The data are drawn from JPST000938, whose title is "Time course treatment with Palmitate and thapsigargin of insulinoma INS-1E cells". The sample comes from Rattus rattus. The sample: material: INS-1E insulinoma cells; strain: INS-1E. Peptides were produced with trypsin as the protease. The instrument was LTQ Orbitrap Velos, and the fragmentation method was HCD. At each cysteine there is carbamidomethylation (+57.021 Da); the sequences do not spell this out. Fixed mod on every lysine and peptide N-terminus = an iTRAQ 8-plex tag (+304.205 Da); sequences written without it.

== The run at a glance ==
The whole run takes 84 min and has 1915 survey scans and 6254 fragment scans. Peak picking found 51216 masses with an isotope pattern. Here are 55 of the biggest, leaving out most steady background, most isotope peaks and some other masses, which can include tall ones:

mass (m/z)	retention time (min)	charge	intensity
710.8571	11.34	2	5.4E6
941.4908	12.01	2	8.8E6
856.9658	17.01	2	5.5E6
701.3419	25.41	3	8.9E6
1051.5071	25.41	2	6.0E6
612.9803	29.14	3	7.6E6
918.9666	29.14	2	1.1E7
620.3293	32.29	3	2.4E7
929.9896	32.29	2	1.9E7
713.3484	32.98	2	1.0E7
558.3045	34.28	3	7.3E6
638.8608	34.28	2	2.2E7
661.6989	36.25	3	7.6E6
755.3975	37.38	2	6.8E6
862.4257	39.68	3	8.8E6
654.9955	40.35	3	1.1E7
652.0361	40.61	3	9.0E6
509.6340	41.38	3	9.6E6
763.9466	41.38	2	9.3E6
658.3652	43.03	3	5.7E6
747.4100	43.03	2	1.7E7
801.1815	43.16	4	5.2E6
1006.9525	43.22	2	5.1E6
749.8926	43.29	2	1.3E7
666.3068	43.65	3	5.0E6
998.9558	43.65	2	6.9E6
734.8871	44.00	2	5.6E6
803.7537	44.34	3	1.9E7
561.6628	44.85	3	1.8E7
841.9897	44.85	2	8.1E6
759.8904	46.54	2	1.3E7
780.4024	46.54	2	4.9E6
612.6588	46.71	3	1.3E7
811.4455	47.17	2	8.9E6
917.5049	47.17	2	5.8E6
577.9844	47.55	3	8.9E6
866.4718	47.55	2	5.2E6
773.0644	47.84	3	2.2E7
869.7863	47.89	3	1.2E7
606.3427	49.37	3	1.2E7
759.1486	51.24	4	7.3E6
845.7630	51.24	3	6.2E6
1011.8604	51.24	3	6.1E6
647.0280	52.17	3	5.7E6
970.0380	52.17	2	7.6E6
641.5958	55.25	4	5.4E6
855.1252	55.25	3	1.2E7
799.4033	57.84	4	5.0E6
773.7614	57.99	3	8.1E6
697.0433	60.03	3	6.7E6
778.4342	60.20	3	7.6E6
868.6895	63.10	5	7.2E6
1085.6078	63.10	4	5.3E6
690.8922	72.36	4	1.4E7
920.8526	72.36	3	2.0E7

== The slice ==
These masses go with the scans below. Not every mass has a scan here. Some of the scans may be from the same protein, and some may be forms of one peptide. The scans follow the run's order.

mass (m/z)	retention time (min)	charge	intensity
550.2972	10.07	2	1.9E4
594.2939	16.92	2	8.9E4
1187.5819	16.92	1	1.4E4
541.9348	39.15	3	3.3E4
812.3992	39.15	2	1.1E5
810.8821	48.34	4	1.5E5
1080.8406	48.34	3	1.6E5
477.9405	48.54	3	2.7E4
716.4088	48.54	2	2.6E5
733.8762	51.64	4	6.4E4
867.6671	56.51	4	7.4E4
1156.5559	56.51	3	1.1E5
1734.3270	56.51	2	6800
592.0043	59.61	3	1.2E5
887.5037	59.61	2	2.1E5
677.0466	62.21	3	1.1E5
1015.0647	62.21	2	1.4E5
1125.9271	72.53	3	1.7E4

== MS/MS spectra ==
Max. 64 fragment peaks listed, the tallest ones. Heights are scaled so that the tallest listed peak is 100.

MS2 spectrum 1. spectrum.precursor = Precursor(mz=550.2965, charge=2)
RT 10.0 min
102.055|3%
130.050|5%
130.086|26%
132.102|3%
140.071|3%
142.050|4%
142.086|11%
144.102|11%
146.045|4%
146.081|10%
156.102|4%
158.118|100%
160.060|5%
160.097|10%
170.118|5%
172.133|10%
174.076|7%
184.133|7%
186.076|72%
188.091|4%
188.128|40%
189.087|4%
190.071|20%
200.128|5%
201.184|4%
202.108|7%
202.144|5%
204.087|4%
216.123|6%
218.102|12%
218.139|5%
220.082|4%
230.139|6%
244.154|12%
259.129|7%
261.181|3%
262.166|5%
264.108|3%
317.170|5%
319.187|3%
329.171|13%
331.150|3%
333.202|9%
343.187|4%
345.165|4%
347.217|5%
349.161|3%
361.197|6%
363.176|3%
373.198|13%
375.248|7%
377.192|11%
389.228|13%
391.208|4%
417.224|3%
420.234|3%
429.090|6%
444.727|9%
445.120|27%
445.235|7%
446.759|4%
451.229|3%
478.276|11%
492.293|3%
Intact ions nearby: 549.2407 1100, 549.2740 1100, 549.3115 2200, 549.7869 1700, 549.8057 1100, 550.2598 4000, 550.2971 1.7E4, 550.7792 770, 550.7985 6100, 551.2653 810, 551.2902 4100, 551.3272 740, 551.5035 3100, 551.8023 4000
Peaks accounted for: none
Sequences that fit: unassigned

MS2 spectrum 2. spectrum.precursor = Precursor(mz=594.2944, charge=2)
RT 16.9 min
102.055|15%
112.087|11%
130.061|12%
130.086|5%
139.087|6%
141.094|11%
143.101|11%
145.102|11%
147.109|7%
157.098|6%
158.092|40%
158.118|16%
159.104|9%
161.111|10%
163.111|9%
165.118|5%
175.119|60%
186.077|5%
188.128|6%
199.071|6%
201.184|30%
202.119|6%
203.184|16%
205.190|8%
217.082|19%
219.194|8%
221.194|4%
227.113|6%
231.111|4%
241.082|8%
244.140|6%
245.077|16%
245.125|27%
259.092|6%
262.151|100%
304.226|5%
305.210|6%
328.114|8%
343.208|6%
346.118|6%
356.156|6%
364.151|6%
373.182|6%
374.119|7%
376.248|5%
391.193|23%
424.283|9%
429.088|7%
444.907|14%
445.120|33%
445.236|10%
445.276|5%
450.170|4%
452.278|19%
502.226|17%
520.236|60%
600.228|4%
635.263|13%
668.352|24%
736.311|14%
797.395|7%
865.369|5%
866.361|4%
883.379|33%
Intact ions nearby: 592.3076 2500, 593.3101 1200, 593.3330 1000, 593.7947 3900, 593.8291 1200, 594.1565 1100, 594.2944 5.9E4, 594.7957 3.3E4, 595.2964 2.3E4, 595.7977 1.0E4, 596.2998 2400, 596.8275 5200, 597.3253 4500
Peaks accounted for: 102.055: immonium E, 112.087: immonium R-NH3, 158.092: y_1-NH3, 175.119: y_1, 199.071: int. TD-H2O, 217.082: int. TD, 241.082: int. EE-H2O, 244.140: y_2-H2O, 245.077: int. DE, 245.125: y_2-NH3, 259.092: int. EE, 262.151: y_2, 305.210: tag ion, 373.182: y_3-H2O, 374.119: int. DEE, 391.193: y_3, 424.283: a_1, 452.278: b_1, 502.226: y_4-H2O, 520.236: y_4, 635.263: y_5, 668.352: b_3, 736.311: y_6, 797.395: b_4
Sequences that fit:
1. FTDEESR - 99%

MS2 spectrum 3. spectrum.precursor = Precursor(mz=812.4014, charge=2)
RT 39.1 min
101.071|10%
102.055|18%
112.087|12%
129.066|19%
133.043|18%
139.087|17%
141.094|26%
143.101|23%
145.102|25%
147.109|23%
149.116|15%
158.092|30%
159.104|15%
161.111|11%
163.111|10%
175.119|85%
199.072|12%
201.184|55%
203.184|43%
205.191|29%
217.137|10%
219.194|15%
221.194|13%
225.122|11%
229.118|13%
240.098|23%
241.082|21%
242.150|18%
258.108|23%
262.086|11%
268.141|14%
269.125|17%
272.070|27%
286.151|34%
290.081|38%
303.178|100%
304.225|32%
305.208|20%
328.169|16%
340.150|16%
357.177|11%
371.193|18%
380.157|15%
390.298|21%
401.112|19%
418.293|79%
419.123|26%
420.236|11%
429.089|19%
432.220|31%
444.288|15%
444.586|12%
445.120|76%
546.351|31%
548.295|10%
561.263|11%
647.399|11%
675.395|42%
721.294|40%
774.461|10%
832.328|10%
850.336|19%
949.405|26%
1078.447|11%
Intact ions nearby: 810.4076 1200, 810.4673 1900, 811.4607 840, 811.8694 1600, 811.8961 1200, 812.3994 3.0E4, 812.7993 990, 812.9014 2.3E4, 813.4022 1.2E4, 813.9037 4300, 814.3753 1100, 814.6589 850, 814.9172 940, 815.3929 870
Peaks accounted for: 101.071: immonium Q, 102.055: immonium E, 112.087: immonium R-NH3, 133.043: immonium C(cam), 158.092: y_1-NH3, 175.119: y_1, 286.151: y_2-NH3, 303.178: y_2, 305.208: tag ion, 357.177: int. QEV, 390.298: a_1, 401.112: int. ECE-H2O, 418.293: b_1, 419.123: int. ECE, 432.220: y_3, 546.351: b_2, 561.263: y_4, 647.399: a_3, 675.395: b_3, 721.294: y_5, 774.461: b_4, 832.328: y_6-H2O, 850.336: y_6, 949.405: y_7, 1078.447: y_8
Sequences that fit:
1. LQEVECEEQR - 99%

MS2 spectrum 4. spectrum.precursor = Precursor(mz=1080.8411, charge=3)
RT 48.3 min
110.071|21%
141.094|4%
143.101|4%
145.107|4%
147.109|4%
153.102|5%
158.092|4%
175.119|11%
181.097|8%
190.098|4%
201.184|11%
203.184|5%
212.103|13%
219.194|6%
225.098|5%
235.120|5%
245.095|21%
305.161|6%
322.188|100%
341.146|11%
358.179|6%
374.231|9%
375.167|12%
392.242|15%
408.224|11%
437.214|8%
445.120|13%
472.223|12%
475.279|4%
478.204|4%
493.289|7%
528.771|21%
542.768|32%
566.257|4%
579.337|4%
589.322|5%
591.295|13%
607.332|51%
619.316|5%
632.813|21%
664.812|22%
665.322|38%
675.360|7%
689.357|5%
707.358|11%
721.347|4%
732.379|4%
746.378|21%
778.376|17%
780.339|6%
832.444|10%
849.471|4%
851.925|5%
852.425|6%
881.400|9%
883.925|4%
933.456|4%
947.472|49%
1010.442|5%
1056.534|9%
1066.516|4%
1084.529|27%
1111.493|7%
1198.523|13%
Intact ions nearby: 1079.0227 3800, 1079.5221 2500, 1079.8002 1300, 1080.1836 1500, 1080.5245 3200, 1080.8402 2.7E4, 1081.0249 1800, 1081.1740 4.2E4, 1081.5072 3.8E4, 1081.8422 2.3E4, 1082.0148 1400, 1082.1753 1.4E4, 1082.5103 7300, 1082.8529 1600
Peaks accounted for: 110.071: immonium H, 158.092: y_1-NH3, 175.119: y_1, 212.103: int. NP, 235.120: int. HP, 245.095: int. PM(ox), 305.161: y_2-NH3, 322.188: y_2, 341.146: int. PQD, 358.179: int. PM(ox)I, 375.167: int. M(ox)IN, 392.242: b_1, 437.214: y_3, 472.223: int. PM(ox)IN, 475.279: b_2-H2O, 478.204: int. PQDH, 493.289: b_2, 542.768: b_7(2+), 566.257: y_4, 579.337: a_3, 589.322: b_3-H2O, 591.295: b_8(2+), 607.332: b_3, 664.812: b_9(2+), 665.322: y_5, 721.347: b_10(2+), 778.376: b_11(2+), 832.444: b_5, 881.400: y_7, 883.925: b_13(2+), 947.472: b_6, 1010.442: y_8, 1056.534: a_7, 1066.516: b_7-H2O, 1084.529: b_7, 1111.493: y_9, 1198.523: y_10
Sequences that fit:
1. STNPQDHPM(ox)INPNYLSTETDVEDFR - 99%

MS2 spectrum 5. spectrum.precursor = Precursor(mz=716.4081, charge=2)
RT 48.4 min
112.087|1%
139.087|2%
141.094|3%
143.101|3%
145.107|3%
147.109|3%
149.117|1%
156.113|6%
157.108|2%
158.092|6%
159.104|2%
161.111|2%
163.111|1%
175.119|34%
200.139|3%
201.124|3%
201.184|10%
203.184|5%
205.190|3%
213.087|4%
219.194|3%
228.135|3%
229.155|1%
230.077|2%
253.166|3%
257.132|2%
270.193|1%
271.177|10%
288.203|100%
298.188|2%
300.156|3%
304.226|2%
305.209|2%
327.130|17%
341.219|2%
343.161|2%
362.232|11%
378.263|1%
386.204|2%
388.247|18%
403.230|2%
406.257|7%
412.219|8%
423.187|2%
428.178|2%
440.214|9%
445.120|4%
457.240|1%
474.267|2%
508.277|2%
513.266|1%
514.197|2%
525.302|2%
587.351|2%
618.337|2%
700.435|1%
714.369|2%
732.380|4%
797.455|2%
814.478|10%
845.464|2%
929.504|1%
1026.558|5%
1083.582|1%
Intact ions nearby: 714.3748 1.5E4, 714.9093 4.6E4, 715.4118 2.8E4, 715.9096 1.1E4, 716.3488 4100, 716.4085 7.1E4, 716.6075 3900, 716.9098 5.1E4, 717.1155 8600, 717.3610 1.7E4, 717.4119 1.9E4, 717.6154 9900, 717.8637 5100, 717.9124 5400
Peaks accounted for: 112.087: immonium R-NH3, 157.108: y_1-H2O, 158.092: y_1-NH3, 175.119: y_1, 200.139: int. NL-CO, 213.087: int. PD, 228.135: int. NL, 230.077: int. DN, 270.193: y_2-H2O, 271.177: y_2-NH3, 288.203: y_2, 300.156: int. IAD, 305.209: tag ion, 327.130: int. PDN, 341.219: int. NLI, 343.161: int. DNL, 378.263: a_1, 386.204: y_3-NH3, 403.230: y_3, 406.257: b_1, 440.214: int. PDNL, 457.240: y_4-NH3, 474.267: y_4, 587.351: y_5, 618.337: b_3, 700.435: y_6, 714.369: b_4-H2O, 732.380: b_4, 797.455: y_7-NH3, 814.478: y_7, 845.464: b_5, 929.504: y_8, 1026.558: y_9
Sequences that fit:
1. TPDNLIADIR - 99%

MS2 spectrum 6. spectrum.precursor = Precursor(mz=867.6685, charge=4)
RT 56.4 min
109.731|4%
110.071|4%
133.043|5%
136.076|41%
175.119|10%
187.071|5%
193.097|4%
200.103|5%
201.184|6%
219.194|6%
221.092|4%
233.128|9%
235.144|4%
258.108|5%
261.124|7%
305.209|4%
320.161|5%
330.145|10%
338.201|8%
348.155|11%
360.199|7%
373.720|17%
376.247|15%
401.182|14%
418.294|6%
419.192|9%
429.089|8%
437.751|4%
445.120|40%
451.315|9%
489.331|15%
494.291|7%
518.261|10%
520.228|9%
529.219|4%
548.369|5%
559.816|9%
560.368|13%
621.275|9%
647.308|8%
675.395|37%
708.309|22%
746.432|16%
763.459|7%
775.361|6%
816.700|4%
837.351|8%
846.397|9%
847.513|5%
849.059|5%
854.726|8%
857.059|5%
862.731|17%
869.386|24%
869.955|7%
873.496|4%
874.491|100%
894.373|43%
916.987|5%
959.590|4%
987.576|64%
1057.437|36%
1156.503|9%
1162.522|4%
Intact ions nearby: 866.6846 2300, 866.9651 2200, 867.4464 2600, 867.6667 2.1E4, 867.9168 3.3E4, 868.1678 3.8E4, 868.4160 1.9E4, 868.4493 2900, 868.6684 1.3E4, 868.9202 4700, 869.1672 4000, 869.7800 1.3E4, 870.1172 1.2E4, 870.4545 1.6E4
Peaks accounted for: 133.043: immonium C(cam), 136.076: immonium Y, 175.119: y_1, 187.071: int. AD, 193.097: int. GY-CO, 200.103: int. AQ, 221.092: int. GY, 233.128: int. PY-CO, 258.108: int. EQ, 261.124: int. PY, 305.209: tag ion, 320.161: int. VGY, 330.145: int. PYS-H2O, 348.155: int. PYS, 360.199: y_3, 376.247: b_1, 419.192: int. PYSA, 489.331: b_2, 518.261: int. PYSAV, 520.228: y_4, 529.219: y_9(2+), 560.368: b_3, 621.275: y_5, 647.308: int. PYSAVE, 675.395: b_4, 708.309: y_6, 746.432: b_5, 837.351: y_7, 874.491: b_6, 894.373: y_8, 959.590: a_7, 987.576: b_7, 1057.437: y_9, 1156.503: y_10
Sequences that fit:
1. ALADAQIPYSAVEQACVGYVYGESTCGQR - 99%

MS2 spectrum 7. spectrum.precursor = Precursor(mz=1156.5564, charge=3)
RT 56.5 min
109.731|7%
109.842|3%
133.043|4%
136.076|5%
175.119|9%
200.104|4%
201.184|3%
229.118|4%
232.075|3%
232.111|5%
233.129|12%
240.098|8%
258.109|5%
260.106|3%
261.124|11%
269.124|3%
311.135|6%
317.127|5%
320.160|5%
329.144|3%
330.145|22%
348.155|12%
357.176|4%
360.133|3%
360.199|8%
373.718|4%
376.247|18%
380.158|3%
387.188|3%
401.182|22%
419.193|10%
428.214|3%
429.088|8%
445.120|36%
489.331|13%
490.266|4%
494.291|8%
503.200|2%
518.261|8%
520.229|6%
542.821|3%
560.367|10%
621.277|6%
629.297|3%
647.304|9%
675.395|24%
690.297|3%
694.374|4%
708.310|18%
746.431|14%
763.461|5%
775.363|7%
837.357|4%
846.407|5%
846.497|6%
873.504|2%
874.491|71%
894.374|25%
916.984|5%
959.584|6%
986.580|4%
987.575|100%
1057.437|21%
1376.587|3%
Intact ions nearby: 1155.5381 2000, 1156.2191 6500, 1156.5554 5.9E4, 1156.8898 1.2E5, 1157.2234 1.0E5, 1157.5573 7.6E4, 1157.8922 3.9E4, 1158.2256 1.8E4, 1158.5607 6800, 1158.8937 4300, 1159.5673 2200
The same neutral mass as scan 6, in a different charge state and at about the same time. Shared peaks include that scan's y_1, y_3, y_4, y_5, y_6, y_7, y_8 and y_9.
Peaks accounted for: 133.043: immonium C(cam), 136.076: immonium Y, 175.119: y_1, 200.104: int. AQ, 229.118: int. VE, 232.075: int. AC, 232.111: int. CV-CO, 233.129: int. PY-CO, 240.098: int. EQ-H2O, 258.109: int. EQ, 260.106: int. CV, 261.124: int. PY, 311.135: int. EQA-H2O, 317.127: int. CVG, 320.160: int. VGY, 329.144: int. EQA, 330.145: int. PYS-H2O, 348.155: int. PYS, 357.176: int. VEQ, 360.133: int. QAC, 360.199: y_3, 376.247: b_1, 387.188: int. SAVE, 419.193: int. PYSA, 428.214: int. DAQI, 489.331: b_2, 503.200: y_4-NH3, 518.261: int. PYSAV, 520.229: y_4, 560.367: b_3, 621.277: y_5, 647.304: int. PYSAVE, 675.395: b_4, 690.297: y_6-H2O, 708.310: y_6, 746.431: b_5, 837.357: y_7, 846.497: a_6, 874.491: b_6, 894.374: y_8, 959.584: a_7, 987.575: b_7, 1057.437: y_9, 1376.587: y_12
Sequences that fit:
1. ALADAQIPYSAVEQACVGYVYGESTCGQR - 99%

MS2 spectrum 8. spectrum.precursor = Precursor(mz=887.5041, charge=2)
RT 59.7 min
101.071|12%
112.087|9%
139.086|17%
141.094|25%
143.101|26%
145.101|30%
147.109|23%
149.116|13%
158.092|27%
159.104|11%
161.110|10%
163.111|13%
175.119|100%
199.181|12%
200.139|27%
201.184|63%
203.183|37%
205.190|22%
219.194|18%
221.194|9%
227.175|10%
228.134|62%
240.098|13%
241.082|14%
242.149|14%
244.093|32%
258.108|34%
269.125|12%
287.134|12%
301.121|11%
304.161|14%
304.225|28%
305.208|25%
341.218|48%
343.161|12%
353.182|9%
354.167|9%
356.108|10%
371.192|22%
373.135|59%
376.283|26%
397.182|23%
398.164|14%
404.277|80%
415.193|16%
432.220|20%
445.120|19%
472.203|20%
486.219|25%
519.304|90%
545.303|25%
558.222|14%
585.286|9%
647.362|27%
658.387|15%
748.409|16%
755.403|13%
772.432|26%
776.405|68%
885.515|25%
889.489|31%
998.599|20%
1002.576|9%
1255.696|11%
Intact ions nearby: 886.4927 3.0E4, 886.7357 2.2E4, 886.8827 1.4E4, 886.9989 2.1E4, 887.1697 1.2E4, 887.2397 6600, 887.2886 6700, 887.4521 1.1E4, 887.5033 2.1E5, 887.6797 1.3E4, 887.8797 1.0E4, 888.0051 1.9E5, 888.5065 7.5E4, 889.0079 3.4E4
Peaks accounted for: 101.071: immonium Q, 112.087: immonium R-NH3, 158.092: y_1-NH3, 175.119: y_1, 199.181: int. II-CO, 200.139: int. IN-CO, 227.175: int. II, 228.134: int. IN, 240.098: int. QE-H2O, 242.149: int. IQ, 244.093: int. DQ, 258.108: int. QE, 287.134: y_2-NH3, 304.161: y_2, 305.208: tag ion, 341.218: int. IIN, 353.182: int. QEI-H2O, 371.192: int. QEI, 373.135: int. DQE, 376.283: a_1, 404.277: b_1, 415.193: y_3-NH3, 432.220: y_3, 486.219: int. DQEI, 519.304: b_2, 545.303: y_4, 647.362: b_3, 658.387: y_5, 748.409: a_4, 755.403: y_6-NH3, 772.432: y_6, 776.405: b_4, 885.515: y_7, 889.489: b_5, 998.599: y_8, 1002.576: b_6, 1255.696: y_10
Sequences that fit:
1. VDQEIINIIQER - 99%

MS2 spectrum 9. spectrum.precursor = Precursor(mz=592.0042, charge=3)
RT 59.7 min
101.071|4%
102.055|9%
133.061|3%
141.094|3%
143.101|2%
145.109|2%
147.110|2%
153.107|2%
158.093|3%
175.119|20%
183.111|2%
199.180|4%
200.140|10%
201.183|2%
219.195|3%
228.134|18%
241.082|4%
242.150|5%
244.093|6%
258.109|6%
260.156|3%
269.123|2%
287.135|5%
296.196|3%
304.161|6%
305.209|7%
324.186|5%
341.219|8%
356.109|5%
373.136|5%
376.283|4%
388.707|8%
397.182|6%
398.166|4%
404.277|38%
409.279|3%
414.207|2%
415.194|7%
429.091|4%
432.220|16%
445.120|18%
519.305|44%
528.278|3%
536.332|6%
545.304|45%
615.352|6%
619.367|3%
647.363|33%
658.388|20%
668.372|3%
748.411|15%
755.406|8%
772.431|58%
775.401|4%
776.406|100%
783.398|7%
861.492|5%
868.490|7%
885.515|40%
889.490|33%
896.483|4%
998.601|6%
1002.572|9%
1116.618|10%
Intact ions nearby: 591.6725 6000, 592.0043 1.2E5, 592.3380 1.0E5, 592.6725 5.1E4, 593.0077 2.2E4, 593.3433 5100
Same neutral mass as scan 8, at another charge and at about the same time. The peaks in common include scan 8's y_1, y_2, y_3, y_4, y_5, y_6, y_7 and y_8.
Peaks accounted for: 101.071: immonium Q, 102.055: immonium E, 158.093: y_1-NH3, 175.119: y_1, 200.140: int. IN-CO, 228.134: int. IN, 242.150: int. IQ, 244.093: int. DQ, 258.109: int. QE, 287.135: y_2-NH3, 304.161: y_2, 305.209: tag ion, 341.219: int. IIN, 373.136: int. DQE, 376.283: a_1, 404.277: b_1, 414.207: y_3-H2O, 415.194: y_3-NH3, 432.220: y_3, 519.305: b_2, 528.278: y_4-NH3, 545.304: y_4, 619.367: a_3, 647.363: b_3, 658.388: y_5, 748.411: a_4, 755.406: y_6-NH3, 772.431: y_6, 776.406: b_4, 861.492: a_5, 868.490: y_7-NH3, 885.515: y_7, 889.490: b_5, 998.601: y_8, 1002.572: b_6, 1116.618: b_7
Sequences that fit:
1. VDQEIINIIQER - 99%

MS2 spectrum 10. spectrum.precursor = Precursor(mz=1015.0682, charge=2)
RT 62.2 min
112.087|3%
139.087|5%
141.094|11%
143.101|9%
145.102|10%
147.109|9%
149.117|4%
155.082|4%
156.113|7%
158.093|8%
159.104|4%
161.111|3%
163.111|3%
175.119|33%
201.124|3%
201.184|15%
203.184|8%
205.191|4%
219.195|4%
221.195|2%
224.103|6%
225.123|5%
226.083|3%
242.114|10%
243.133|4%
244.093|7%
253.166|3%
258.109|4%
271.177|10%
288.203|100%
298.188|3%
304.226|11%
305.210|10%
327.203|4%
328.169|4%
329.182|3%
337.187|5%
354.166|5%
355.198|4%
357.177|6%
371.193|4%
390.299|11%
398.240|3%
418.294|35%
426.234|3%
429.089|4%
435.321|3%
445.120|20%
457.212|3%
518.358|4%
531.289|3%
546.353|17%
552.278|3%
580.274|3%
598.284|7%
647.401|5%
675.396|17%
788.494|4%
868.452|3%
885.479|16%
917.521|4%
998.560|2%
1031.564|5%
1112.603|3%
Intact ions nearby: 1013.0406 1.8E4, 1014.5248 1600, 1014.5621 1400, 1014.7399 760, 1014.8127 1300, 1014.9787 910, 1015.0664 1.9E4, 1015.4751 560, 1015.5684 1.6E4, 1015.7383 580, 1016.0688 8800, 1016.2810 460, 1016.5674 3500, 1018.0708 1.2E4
Peaks accounted for: 112.087: immonium R-NH3, 155.082: int. PG, 158.093: y_1-NH3, 175.119: y_1, 201.124: int. SL, 224.103: int. PGS-H2O, 225.123: int. EL-H2O, 226.083: int. EN-H2O, 242.114: int. PGS, 243.133: int. EL, 244.093: int. EN, 258.109: int. QE, 271.177: y_2-NH3, 288.203: y_2, 305.210: tag ion, 329.182: int. GSLA, 355.198: int. LPGS, 357.177: int. LEN, 371.193: int. QEL, 390.299: a_1, 418.294: b_1, 426.234: int. PGSLA, 518.358: a_2, 531.289: y_5, 546.353: b_2, 647.401: a_3, 675.396: b_3, 868.452: y_9-NH3, 885.479: y_9, 917.521: b_5, 998.560: y_10, 1031.564: b_6, 1112.603: y_11
Sequences that fit:
1. IQELENLPGSLAGDLR - 99%

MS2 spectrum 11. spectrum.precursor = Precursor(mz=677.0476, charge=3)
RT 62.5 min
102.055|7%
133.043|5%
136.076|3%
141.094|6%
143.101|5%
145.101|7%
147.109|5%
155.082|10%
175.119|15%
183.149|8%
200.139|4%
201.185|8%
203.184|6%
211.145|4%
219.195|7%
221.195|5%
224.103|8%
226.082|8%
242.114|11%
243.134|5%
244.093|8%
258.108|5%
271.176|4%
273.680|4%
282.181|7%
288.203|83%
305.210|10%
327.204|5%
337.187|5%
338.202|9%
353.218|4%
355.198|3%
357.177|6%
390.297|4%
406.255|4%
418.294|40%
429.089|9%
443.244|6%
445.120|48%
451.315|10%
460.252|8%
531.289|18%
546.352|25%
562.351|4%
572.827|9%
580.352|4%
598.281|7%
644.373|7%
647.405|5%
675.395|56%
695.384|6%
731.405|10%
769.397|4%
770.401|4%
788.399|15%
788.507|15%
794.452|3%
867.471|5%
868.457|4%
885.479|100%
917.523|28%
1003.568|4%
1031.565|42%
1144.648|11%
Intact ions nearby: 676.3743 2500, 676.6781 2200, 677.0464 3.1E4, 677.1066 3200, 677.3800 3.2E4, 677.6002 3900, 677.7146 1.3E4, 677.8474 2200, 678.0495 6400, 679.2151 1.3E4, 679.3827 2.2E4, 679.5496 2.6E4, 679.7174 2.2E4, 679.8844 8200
Same neutral mass as scan 10, in a different charge state and at about the same time. The peaks in common include scan 10's b_2, b_3, b_5, b_6, y_1, y_2, y_5 and y_9.
Peaks accounted for: 102.055: immonium E, 155.082: int. PG, 175.119: y_1, 183.149: int. LP-CO, 211.145: int. LP, 224.103: int. PGS-H2O, 226.082: int. EN-H2O, 242.114: int. PGS, 243.134: int. EL, 244.093: int. EN, 258.108: int. QE, 271.176: y_2-NH3, 288.203: y_2, 305.210: tag ion, 355.198: int. LPGS, 357.177: int. LEN, 390.297: a_1, 418.294: b_1, 443.244: y_9(2+), 460.252: y_4, 531.289: y_5, 546.352: b_2, 644.373: y_6, 647.405: a_3, 675.395: b_3, 731.405: y_7, 867.471: y_9-H2O, 868.457: y_9-NH3, 885.479: y_9, 917.523: b_5, 1003.568: a_6, 1031.565: b_6, 1144.648: b_7
Sequences that fit:
1. IQELENLPGSLAGDLR - 99%

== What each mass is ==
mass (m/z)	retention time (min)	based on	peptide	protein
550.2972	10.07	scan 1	no label	-
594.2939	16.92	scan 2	FTDEESR	Mitochondrial fission regulator (Q7TP73)
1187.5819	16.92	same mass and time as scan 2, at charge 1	FTDEESR	Mitochondrial fission regulator (Q7TP73)
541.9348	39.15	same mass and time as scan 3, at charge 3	LQEVECEEQR	Snx1
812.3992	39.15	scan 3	LQEVECEEQR	Snx1
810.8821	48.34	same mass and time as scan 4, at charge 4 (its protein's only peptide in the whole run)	STNPQDHPM(ox)INPNYLSTETDVEDFR	Chdh (rests on one peptide)
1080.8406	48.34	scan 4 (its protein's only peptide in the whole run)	STNPQDHPM(ox)INPNYLSTETDVEDFR	Chdh (rests on one peptide)
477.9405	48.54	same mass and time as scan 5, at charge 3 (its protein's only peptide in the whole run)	TPDNLIADIR	Haus6 (rests on one peptide)
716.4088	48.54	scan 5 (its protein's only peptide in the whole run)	TPDNLIADIR	Haus6 (rests on one peptide)
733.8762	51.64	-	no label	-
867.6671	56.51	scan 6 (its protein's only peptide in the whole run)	ALADAQIPYSAVEQACVGYVYGESTCGQR	Scp2 (rests on one peptide)
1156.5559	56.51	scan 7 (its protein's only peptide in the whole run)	ALADAQIPYSAVEQACVGYVYGESTCGQR	Scp2 (rests on one peptide)
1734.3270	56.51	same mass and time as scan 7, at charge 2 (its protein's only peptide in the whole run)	ALADAQIPYSAVEQACVGYVYGESTCGQR	Scp2 (rests on one peptide)
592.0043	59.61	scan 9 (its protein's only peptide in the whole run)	VDQEIINIIQER	Ndufb10 (rests on one peptide)
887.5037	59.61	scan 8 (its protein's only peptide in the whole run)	VDQEIINIIQER	Ndufb10 (rests on one peptide)
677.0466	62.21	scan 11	IQELENLPGSLAGDLR	Smarca4
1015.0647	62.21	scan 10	IQELENLPGSLAGDLR	Smarca4
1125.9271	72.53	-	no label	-